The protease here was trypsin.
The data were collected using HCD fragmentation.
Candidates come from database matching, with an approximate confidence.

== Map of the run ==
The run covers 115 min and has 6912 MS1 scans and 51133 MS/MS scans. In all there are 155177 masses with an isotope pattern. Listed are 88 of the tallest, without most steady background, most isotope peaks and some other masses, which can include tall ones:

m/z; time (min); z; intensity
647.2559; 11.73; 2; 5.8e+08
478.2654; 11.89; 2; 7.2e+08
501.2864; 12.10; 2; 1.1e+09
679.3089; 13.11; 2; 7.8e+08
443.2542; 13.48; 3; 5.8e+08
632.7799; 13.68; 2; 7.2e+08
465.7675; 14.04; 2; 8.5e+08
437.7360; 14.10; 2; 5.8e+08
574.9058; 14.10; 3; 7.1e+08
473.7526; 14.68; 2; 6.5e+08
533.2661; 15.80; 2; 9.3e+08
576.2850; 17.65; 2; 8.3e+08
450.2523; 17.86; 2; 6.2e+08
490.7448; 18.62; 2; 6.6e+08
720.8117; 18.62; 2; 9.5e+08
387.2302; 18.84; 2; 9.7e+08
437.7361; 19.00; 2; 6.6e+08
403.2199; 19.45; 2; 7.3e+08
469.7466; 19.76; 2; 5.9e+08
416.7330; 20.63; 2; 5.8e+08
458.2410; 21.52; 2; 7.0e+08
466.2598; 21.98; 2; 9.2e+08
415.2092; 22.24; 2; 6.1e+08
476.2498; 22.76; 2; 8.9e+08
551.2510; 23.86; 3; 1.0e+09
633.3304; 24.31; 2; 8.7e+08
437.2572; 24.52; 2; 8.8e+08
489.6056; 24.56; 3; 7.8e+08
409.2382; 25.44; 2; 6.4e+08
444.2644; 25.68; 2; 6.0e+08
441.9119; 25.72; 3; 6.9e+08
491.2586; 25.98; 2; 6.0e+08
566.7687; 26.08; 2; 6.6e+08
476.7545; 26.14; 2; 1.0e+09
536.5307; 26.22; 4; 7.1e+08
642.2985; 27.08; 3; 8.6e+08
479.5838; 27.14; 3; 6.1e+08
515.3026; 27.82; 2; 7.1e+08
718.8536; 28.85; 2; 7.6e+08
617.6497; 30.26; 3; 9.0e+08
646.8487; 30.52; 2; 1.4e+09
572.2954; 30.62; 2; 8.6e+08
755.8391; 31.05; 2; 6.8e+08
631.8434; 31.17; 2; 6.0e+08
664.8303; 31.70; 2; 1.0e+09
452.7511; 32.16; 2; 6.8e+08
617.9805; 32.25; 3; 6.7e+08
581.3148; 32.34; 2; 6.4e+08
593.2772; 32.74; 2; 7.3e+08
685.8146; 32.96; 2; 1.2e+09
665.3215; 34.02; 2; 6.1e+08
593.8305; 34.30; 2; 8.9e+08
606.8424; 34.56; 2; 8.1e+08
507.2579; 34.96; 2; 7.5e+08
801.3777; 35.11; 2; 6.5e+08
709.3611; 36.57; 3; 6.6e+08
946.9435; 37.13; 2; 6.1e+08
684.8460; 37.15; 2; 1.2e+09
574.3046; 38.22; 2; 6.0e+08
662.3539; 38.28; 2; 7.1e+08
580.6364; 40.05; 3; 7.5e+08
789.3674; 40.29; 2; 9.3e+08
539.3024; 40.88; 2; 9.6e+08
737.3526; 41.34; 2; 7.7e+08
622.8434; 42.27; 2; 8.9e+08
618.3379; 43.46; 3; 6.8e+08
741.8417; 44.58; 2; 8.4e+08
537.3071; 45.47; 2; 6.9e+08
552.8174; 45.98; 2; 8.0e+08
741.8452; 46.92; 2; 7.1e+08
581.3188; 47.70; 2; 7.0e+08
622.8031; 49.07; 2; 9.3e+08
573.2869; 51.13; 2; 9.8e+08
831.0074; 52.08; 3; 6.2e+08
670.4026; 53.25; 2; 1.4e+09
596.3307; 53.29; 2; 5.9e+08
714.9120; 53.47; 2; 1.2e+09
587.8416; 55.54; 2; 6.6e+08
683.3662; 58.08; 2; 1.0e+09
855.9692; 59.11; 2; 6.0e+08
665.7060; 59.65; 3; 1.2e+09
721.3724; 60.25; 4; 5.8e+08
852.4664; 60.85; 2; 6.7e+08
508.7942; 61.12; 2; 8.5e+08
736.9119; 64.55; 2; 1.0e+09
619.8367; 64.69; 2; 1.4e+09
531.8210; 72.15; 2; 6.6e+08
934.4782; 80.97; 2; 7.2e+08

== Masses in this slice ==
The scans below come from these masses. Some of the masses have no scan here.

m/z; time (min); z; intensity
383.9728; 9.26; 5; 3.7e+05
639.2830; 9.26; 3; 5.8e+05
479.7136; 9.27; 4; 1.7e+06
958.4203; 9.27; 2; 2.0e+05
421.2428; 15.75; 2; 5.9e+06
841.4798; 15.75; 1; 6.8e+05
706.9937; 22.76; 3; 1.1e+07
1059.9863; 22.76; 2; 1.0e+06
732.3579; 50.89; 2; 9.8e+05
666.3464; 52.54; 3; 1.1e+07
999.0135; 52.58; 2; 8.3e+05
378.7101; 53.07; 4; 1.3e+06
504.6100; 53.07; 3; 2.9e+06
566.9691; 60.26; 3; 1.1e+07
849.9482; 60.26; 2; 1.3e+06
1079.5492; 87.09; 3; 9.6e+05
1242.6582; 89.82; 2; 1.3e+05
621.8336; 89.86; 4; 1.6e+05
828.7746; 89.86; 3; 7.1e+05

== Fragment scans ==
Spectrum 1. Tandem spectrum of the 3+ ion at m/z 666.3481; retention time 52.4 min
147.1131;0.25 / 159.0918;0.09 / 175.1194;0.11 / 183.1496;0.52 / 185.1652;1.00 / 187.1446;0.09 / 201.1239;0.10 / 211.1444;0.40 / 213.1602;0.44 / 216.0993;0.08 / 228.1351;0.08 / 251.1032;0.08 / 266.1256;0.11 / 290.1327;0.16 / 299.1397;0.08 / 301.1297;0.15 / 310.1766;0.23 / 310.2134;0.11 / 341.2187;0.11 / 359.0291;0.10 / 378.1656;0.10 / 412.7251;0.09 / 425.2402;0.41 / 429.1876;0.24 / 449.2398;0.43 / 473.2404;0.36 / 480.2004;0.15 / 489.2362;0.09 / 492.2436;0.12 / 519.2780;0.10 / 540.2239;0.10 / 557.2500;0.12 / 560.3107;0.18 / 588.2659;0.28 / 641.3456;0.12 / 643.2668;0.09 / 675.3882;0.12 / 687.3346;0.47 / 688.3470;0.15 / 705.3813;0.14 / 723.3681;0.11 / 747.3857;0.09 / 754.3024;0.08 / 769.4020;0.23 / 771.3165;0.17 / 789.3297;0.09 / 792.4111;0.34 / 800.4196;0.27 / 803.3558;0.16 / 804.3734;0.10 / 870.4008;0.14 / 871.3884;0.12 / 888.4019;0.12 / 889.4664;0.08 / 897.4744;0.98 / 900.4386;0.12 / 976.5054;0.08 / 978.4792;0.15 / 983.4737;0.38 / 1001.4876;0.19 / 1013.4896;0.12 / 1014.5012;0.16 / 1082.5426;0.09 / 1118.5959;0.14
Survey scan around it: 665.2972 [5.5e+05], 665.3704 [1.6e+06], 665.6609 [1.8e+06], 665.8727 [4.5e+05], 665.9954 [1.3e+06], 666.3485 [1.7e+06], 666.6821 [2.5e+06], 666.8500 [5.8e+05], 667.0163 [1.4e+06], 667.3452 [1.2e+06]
Top candidate: LVQYHQMTVPLVDYYK
Posterior probability: 0.99
Could also be: -
Explained peaks: 147.1131 is y1, 183.1496 is int PL-CO, 185.1652 is a2, 201.1239 is int TV, 211.1444 is int PL, 213.1602 is b2, 228.1351 is int VQ, 266.1256 is int HQ, 301.1297 is int YH, 310.1766 is y2, 310.2134 is int VPL, 341.2187 is b3, 378.1656 is int VDY, 425.2402 is int PLVD, 429.1876 is int QYH, 449.2398 is y7 2+, 473.2404 is y3, 492.2436 is b8-H2O 2+, 557.2500 is int QYHQ, 588.2659 is y4, 641.3456 is b5, 687.3346 is y5, 705.3813 is b12 2+, 769.4020 is b6, 800.4196 is y6, 897.4744 is y7, 900.4386 is b7, 983.4737 is b8-H2O, 1001.4876 is b8, 1082.5426 is b9-H2O

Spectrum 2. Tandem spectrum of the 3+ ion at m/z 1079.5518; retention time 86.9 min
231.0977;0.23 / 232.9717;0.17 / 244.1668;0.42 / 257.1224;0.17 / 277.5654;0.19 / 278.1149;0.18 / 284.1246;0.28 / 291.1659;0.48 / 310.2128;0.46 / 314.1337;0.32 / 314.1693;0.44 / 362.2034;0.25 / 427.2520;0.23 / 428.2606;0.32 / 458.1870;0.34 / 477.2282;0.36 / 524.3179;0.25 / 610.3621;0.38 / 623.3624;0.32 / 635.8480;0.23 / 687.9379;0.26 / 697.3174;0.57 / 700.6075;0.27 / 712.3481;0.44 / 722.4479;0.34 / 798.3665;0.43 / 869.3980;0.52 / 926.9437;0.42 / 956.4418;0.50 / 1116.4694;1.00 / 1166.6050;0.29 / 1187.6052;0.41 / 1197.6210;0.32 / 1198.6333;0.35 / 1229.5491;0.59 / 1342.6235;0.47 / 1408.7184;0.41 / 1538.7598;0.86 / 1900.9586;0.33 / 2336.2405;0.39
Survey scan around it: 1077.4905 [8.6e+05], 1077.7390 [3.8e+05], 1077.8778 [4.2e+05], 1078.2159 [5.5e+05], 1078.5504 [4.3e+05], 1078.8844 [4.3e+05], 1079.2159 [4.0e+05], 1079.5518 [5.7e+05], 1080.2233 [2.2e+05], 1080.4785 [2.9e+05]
Top candidate: VVDILSIVDNEVSPSEPVLLC[Carbamidomethyl]SATGYDASGK as its M+2 isotope
Posterior probability: 0.85
Could also be: anything else, 0.15
Explained peaks: 291.1659 is y3, 310.2128 is int PVL, 314.1337 is int PSE, 314.1693 is b3, 362.2034 is y4, 427.2520 is b4, 458.1870 is int VDNE, 477.2282 is y5, 697.3174 is y7, 712.3481 is y14-H2O 2+, 722.4479 is b7-H2O, 798.3665 is y8, 869.3980 is y9, 956.4418 is y10, 1116.4694 is y11, 1197.6210 is b11, 1198.6333 is b11 13C, 1229.5491 is y12, 1342.6235 is y13, 1538.7598 is y15

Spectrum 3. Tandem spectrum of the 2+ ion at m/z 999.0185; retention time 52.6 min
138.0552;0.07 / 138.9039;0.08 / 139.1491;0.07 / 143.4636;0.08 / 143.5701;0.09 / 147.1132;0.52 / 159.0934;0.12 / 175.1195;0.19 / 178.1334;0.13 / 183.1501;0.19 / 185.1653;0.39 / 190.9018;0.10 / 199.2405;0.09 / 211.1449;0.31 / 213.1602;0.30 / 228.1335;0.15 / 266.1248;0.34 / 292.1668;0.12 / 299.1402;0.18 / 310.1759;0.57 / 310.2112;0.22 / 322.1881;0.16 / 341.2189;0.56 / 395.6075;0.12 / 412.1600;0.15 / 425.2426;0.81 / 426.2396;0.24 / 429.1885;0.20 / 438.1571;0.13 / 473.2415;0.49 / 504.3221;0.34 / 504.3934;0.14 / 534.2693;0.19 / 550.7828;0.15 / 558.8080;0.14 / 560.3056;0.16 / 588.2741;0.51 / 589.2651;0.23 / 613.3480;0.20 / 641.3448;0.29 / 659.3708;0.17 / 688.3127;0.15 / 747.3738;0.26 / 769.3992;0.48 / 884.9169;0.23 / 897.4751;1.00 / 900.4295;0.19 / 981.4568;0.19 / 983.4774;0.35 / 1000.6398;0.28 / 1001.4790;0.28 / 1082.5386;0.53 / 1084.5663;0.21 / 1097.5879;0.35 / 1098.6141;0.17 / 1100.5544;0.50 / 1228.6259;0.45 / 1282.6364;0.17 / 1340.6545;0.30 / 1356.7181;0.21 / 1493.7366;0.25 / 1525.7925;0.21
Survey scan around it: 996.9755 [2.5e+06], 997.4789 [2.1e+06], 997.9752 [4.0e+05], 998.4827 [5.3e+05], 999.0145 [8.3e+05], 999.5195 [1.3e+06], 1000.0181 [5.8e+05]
Same neutral mass as scan 1, at another charge and at about the same time. Shared peaks include that scan's b6, b7, b8, y1, y2, y3, y4 and y7.
Top candidate: LVQYHQMTVPLVDYYK
Posterior probability: 0.99
Could also be: -
Explained peaks: 147.1132 is y1, 183.1501 is int PL-CO, 185.1653 is a2, 211.1449 is int PL, 213.1602 is b2, 228.1335 is int VQ, 266.1248 is int HQ, 292.1668 is y2-H2O, 310.1759 is y2, 310.2112 is int VPL, 341.2189 is b3, 425.2426 is int PLVD, 429.1885 is int QYH, 473.2415 is y3, 550.7828 is b9 2+, 588.2741 is y4, 613.3480 is a5, 641.3448 is b5, 747.3738 is y12 2+, 769.3992 is b6, 897.4751 is y7, 900.4295 is b7, 983.4774 is b8-H2O, 1001.4790 is b8, 1082.5386 is b9-H2O, 1097.5879 is y9, 1100.5544 is b9, 1228.6259 is y10, 1493.7366 is y12

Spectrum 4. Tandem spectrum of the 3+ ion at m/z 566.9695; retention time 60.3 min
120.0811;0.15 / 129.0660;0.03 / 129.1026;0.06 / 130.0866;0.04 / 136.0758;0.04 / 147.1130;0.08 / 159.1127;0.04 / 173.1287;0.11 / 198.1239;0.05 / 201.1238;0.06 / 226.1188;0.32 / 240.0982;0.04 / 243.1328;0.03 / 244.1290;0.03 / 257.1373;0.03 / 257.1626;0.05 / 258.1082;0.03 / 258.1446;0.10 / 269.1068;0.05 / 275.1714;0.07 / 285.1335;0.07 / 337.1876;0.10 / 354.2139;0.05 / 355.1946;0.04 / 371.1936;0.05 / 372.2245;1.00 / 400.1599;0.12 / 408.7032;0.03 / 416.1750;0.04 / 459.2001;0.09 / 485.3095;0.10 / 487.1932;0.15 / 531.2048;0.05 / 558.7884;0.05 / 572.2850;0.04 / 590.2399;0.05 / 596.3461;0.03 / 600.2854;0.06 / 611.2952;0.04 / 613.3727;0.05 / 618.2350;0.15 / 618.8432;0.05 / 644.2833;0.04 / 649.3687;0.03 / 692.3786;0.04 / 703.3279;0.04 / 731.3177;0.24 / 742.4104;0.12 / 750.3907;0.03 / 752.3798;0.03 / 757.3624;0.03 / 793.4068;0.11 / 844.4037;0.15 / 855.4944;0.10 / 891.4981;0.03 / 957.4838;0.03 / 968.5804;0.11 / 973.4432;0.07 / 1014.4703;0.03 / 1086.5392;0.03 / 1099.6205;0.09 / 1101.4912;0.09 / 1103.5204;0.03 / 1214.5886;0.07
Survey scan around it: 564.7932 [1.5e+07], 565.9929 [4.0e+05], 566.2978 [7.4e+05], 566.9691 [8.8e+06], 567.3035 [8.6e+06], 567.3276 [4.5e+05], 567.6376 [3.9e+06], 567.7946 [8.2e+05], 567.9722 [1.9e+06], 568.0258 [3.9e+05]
Top candidate: LSDFHMLLEQIPQK
Posterior probability: 0.99
Could also be: -
Explained peaks: 120.0811 is immonium F, 129.1026 is y1-H2O, 130.0866 is y1-NH3, 147.1130 is y1, 173.1287 is a2, 198.1239 is int PQ-CO, 201.1238 is b2, 226.1188 is int PQ, 240.0982 is int EQ-H2O, 243.1328 is int LE, 257.1626 is y2-H2O, 258.1082 is int EQ, 258.1446 is y2-NH3, 269.1068 is int HM, 275.1714 is y2, 285.1335 is int FH, 354.2139 is y3-H2O, 355.1946 is y3-NH3, 371.1936 is int LEQ, 372.2245 is y3, 400.1599 is int DFH, 416.1750 is int FHM, 485.3095 is y4, 487.1932 is int SDFH, 531.2048 is int DFHM, 596.3461 is y5-NH3, 613.3727 is y5, 618.8432 is y10 2+, 692.3786 is y11 2+, 703.3279 is a6, 731.3177 is b6, 742.4104 is y6, 793.4068 is y13 2+, 844.4037 is b7, 855.4944 is y7, 957.4838 is b8, 968.5804 is y8, 1086.5392 is b9, 1099.6205 is y9, 1214.5886 is b10

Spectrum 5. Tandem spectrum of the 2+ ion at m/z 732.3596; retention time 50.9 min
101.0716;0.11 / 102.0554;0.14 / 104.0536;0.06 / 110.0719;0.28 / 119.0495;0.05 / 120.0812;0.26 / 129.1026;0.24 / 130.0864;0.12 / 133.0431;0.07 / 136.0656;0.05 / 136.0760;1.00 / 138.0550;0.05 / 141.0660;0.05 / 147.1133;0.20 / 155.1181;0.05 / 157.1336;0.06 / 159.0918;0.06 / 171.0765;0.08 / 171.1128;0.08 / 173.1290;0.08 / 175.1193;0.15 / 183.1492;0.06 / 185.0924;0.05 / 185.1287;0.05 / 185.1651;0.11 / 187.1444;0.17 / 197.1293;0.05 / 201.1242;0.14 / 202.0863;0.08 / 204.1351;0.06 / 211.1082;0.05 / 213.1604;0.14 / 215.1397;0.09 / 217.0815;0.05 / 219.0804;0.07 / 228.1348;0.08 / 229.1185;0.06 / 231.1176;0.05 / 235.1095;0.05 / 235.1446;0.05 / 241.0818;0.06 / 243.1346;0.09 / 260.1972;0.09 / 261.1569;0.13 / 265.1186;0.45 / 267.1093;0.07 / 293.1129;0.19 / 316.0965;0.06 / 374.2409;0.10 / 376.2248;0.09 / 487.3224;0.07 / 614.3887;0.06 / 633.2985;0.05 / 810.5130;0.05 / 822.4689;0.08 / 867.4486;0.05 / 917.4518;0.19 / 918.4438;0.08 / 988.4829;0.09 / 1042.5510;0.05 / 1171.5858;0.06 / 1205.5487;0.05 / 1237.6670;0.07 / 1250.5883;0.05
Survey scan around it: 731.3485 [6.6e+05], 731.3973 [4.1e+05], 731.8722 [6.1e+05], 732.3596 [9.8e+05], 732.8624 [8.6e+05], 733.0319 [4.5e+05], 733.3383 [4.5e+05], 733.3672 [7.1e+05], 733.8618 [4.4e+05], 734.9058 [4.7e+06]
Top candidate: YEEGYTSFILNK
Posterior probability: 0.99
Could also be: -
Explained peaks: 102.0554 is immonium E, 120.0812 is immonium F, 129.1026 is y1-H2O, 130.0864 is y1-NH3, 136.0760 is immonium Y, 147.1133 is y1, 261.1569 is y2, 265.1186 is a2, 293.1129 is b2, 374.2409 is y3, 487.3224 is y4, 822.4689 is y7, 1042.5510 is y9, 1171.5858 is y10

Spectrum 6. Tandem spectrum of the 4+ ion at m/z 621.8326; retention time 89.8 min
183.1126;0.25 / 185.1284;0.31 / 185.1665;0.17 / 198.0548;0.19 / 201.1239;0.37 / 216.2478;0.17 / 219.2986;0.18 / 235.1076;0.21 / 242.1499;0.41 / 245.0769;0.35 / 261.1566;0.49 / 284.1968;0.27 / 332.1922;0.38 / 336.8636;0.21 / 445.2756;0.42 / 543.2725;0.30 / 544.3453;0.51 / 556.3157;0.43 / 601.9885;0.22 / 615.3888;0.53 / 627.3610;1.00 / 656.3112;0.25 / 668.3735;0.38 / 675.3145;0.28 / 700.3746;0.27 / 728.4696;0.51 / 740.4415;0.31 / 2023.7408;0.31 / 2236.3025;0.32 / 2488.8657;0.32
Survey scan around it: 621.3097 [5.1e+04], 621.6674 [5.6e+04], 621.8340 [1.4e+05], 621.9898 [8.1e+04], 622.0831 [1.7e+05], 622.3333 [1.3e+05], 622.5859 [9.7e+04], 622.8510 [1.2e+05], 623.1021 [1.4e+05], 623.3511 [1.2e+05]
Top candidate: QELATMLQEDELQGAVLAVLANK
Posterior probability: 0.90
Could also be: -
Explained peaks: 261.1566 is y2, 284.1968 is int AVL, 332.1922 is y3, 445.2756 is y4, 543.2725 is b5, 544.3453 is y5, 615.3888 is y6, 656.3112 is b6-H2O, 728.4696 is y7

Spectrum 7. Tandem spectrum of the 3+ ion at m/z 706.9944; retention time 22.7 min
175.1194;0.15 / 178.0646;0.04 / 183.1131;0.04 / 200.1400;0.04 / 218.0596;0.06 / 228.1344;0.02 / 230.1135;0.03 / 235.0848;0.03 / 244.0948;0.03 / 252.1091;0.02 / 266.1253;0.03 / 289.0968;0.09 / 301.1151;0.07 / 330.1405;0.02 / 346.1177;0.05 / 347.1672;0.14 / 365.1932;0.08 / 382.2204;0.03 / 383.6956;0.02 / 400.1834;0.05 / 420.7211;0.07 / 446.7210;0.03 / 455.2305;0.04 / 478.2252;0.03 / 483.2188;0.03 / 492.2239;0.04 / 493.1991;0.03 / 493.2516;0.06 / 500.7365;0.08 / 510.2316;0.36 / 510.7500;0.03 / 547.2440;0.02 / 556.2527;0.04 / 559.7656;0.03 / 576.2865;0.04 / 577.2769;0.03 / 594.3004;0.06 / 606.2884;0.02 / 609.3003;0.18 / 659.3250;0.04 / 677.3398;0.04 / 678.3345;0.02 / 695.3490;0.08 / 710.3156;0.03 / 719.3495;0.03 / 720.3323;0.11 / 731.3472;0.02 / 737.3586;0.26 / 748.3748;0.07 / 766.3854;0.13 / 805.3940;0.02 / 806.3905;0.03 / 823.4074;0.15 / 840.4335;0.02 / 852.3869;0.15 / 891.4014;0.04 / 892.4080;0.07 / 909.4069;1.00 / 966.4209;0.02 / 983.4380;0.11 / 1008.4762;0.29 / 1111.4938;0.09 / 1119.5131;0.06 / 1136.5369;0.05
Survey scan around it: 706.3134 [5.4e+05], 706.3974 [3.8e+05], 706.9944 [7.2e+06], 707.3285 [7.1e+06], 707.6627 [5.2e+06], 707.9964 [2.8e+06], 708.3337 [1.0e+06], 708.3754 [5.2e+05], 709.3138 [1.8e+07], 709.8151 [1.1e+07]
Top candidate: LNHQTTAGC[Carbamidomethyl]QVGDQVYGDR
Posterior probability: 0.99
Could also be: -
Explained peaks: 175.1194 is y1, 200.1400 is a2, 218.0596 is int GC[Carbamidomethyl], 228.1344 is b2, 230.1135 is int QT, 244.0948 is int DQ, 252.1091 is int NH, 266.1253 is int HQ, 289.0968 is int C[Carbamidomethyl]Q, 301.1151 is int GDQ, 330.1405 is y3-NH3, 346.1177 is int GC[Carbamidomethyl]Q, 347.1672 is y3, 365.1932 is b3, 383.6956 is b7 2+, 400.1834 is int QVGD, 483.2188 is b9-H2O 2+, 492.2239 is b9 2+, 493.2516 is b4, 510.2316 is y4, 547.2440 is b10-H2O 2+, 556.2527 is b10 2+, 559.7656 is y10-H2O 2+, 576.2865 is b5-H2O, 577.2769 is b5-NH3, 594.3004 is b5, 609.3003 is y5, 677.3398 is b6-H2O, 695.3490 is b6, 719.3495 is y6-H2O, 720.3323 is y6-NH3, 737.3586 is y6, 748.3748 is b7-H2O, 766.3854 is b7, 805.3940 is b8-H2O, 823.4074 is b8, 852.3869 is y7, 891.4014 is y8-H2O, 909.4069 is y8, 983.4380 is b9, 1008.4762 is y9, 1111.4938 is b10, 1119.5131 is y10-NH3, 1136.5369 is y10

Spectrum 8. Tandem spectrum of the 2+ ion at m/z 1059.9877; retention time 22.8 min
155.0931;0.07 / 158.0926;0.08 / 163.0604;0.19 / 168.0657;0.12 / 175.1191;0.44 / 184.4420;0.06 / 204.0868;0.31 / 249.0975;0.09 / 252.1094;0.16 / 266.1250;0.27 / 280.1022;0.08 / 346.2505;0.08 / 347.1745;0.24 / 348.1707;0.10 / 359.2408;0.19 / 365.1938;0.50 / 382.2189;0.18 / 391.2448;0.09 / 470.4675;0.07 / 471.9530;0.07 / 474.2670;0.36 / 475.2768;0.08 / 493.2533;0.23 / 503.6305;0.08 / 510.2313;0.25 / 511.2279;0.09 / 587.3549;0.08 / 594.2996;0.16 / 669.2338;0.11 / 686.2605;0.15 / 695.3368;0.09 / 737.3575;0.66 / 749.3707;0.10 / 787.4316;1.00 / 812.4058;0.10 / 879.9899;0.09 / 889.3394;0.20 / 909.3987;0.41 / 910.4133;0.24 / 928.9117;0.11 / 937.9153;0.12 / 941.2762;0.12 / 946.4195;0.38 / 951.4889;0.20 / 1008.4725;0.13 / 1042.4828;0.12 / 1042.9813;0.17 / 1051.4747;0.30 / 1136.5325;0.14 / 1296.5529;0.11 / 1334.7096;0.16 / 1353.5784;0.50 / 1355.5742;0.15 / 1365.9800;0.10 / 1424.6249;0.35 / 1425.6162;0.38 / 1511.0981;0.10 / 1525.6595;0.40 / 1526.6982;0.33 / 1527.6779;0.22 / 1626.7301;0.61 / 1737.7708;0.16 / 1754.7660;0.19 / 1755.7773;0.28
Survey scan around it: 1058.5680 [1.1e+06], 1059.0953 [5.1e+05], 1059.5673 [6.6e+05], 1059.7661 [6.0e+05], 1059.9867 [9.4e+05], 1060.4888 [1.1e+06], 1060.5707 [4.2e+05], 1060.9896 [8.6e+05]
The same neutral mass as scan 7, in a different charge state and at about the same time. Recurring here: scan 7's b5, b6, y1, y4, y6, y8, y9 and y10.
Top candidate: LNHQTTAGC[Carbamidomethyl]QVGDQVYGDR
Posterior probability: 0.99
Could also be: -
Explained peaks: 158.0926 is y1-NH3, 175.1191 is y1, 252.1094 is int NH, 266.1250 is int HQ, 348.1707 is b3-NH3, 365.1938 is b3, 493.2533 is b4, 510.2313 is y4, 594.2996 is b5, 695.3368 is b6, 737.3575 is y6, 909.3987 is y8, 937.9153 is y17-NH3 2+, 946.4195 is y17 2+, 1008.4725 is y9, 1051.4747 is precursor-NH3 2+, 1136.5325 is y10, 1296.5529 is y11, 1353.5784 is y12, 1424.6249 is y13, 1425.6162 is y13 13C, 1525.6595 is y14, 1626.7301 is y15, 1737.7708 is y16-NH3, 1754.7660 is y16, 1755.7773 is b16-NH3

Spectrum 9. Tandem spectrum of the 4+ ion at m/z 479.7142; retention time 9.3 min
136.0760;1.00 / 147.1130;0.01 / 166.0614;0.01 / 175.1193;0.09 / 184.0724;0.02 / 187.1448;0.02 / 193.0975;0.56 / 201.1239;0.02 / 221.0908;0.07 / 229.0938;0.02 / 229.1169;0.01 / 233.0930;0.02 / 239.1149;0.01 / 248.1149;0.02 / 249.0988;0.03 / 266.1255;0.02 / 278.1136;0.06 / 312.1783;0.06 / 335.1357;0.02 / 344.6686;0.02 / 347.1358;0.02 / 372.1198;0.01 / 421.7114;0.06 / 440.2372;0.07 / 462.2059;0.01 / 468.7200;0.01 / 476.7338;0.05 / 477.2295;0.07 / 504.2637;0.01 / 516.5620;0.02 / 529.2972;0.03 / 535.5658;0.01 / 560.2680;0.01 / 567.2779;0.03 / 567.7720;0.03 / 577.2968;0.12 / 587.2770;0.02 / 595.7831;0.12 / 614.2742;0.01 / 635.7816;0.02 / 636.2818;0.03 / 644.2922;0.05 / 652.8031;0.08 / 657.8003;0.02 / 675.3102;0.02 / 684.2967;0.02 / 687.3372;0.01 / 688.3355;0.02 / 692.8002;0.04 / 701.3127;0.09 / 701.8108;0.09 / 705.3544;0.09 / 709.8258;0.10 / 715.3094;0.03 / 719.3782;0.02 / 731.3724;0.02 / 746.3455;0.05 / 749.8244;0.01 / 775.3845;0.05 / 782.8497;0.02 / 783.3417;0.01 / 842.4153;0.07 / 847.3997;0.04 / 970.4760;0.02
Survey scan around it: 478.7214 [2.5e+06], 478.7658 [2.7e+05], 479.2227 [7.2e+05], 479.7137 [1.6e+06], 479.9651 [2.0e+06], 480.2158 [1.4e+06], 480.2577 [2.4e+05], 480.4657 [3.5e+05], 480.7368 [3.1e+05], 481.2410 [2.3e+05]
Top candidate: GYGGYNNGYQHQHQHR
Posterior probability: 0.99
Could also be: -
Explained peaks: 136.0760 is immonium Y, 175.1193 is y1, 193.0975 is a2, 221.0908 is b2, 229.0938 is int NN, 266.1255 is int QH, 278.1136 is b3, 312.1783 is y2, 335.1357 is b4, 344.6686 is y5-NH3 2+, 421.7114 is y6 2+, 440.2372 is y3, 477.2295 is y7-NH3 2+, 535.5658 is b14 3+, 560.2680 is y4-NH3, 567.2779 is y8 2+, 577.2968 is y4, 595.7831 is y9 2+, 644.2922 is y10-NH3 2+, 652.8031 is y10 2+, 688.3355 is y5-NH3, 701.3127 is y11-NH3 2+, 701.8108 is y11-NH3 2+ 13C, 705.3544 is y5, 709.8258 is y11 2+, 782.8497 is y12-NH3 2+, 842.4153 is y6, 970.4760 is y7

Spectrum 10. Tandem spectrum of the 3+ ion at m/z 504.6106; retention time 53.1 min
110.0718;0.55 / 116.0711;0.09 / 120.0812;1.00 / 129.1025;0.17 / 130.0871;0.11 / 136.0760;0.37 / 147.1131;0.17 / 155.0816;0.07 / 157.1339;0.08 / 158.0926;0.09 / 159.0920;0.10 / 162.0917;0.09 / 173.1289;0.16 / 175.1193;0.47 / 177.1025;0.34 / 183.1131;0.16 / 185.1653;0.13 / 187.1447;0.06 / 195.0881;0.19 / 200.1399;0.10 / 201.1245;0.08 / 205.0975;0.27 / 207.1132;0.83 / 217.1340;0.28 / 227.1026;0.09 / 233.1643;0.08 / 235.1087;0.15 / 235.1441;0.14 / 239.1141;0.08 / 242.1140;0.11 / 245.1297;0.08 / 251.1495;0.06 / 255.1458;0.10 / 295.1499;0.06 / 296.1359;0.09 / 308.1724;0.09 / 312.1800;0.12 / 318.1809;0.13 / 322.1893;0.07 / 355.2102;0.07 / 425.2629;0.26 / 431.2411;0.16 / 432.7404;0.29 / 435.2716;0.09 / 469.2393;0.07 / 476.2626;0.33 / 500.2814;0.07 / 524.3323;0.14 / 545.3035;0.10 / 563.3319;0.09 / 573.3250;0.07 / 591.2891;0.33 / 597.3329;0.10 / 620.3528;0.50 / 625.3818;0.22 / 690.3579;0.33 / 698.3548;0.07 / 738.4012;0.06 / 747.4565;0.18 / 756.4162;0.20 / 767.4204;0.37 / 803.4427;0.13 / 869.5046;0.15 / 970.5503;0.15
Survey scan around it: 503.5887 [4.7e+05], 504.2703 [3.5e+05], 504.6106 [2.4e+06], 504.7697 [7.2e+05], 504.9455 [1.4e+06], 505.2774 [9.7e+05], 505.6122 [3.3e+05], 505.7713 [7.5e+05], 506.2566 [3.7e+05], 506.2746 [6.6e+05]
Top candidate: SFIGHTLMTVLHR
Posterior probability: 0.99
Could also be: -
Explained peaks: 110.0718 is immonium H, 120.0812 is immonium F, 158.0926 is y1-NH3, 175.1193 is y1, 207.1132 is a2, 235.1087 is b2, 295.1499 is y2-NH3, 296.1359 is int GHT, 308.1724 is int IGH, 312.1800 is y2, 318.1809 is int FIG, 425.2629 is y3, 524.3323 is y4, 545.3035 is y9-H2O 2+, 625.3818 is y5, 738.4012 is b7-H2O, 756.4162 is b7, 869.5046 is y7, 970.5503 is y8

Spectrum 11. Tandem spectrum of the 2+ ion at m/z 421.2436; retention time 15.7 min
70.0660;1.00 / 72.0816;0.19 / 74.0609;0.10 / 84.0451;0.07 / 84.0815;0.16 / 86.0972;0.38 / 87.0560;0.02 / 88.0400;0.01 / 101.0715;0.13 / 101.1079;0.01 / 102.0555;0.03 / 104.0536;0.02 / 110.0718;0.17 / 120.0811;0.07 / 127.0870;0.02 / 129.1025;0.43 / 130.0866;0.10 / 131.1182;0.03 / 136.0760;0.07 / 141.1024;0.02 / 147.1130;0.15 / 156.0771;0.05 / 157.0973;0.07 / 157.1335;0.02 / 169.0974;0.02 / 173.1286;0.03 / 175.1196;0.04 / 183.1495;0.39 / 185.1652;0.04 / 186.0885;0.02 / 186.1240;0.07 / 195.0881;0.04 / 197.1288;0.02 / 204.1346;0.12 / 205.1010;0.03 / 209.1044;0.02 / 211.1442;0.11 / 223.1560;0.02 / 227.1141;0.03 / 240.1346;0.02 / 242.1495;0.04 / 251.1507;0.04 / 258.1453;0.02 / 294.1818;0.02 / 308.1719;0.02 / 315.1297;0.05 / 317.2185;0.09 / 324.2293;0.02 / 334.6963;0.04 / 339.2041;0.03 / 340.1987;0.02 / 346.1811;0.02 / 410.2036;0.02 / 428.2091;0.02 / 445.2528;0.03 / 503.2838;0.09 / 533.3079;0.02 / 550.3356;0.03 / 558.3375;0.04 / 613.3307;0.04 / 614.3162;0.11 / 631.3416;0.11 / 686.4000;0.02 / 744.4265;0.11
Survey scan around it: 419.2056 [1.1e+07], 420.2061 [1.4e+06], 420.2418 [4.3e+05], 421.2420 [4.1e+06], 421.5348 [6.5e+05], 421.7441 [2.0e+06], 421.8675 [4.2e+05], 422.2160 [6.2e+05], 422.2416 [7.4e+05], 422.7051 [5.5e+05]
Top candidate: PLQGELGK
Posterior probability: 0.99
Could also be: -
Explained peaks: 70.0660 is immonium P, 84.0451 is immonium E-H2O, 84.0815 is immonium K-NH3, 86.0972 is immonium L/I, 101.0715 is immonium Q, 101.1079 is immonium K, 102.0555 is immonium E, 129.1025 is y1-H2O, 130.0866 is y1-NH3, 147.1130 is y1, 183.1495 is a2, 186.0885 is int QG, 186.1240 is y2-H2O, 204.1346 is y2, 211.1442 is b2, 242.1495 is int LQ, 315.1297 is int QGE, 317.2185 is y3, 339.2041 is b3, 503.2838 is y5, 613.3307 is y6-H2O, 614.3162 is y6-NH3, 631.3416 is y6, 744.4265 is y7

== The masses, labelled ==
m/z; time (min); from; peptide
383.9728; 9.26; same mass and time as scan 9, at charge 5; GYGGYNNGYQHQHQHR
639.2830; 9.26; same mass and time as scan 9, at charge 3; GYGGYNNGYQHQHQHR
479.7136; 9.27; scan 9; GYGGYNNGYQHQHQHR
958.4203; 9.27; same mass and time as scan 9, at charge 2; GYGGYNNGYQHQHQHR
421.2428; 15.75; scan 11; PLQGELGK
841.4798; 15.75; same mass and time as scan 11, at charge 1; PLQGELGK
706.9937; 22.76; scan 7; LNHQTTAGC[Carbamidomethyl]QVGDQVYGDR
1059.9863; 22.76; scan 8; LNHQTTAGC[Carbamidomethyl]QVGDQVYGDR
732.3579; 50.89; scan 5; YEEGYTSFILNK
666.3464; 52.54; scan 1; LVQYHQMTVPLVDYYK
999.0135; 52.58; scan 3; LVQYHQMTVPLVDYYK
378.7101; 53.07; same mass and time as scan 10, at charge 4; SFIGHTLMTVLHR
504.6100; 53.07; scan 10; SFIGHTLMTVLHR
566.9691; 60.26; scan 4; LSDFHMLLEQIPQK
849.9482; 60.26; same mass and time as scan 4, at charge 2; LSDFHMLLEQIPQK
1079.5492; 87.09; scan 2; VVDILSIVDNEVSPSEPVLLC[Carbamidomethyl]SATGYDASGK as its M+2 isotope
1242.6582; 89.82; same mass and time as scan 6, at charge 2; QELATMLQEDELQGAVLAVLANK
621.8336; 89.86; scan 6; QELATMLQEDELQGAVLAVLANK
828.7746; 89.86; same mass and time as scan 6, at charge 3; QELATMLQEDELQGAVLAVLANK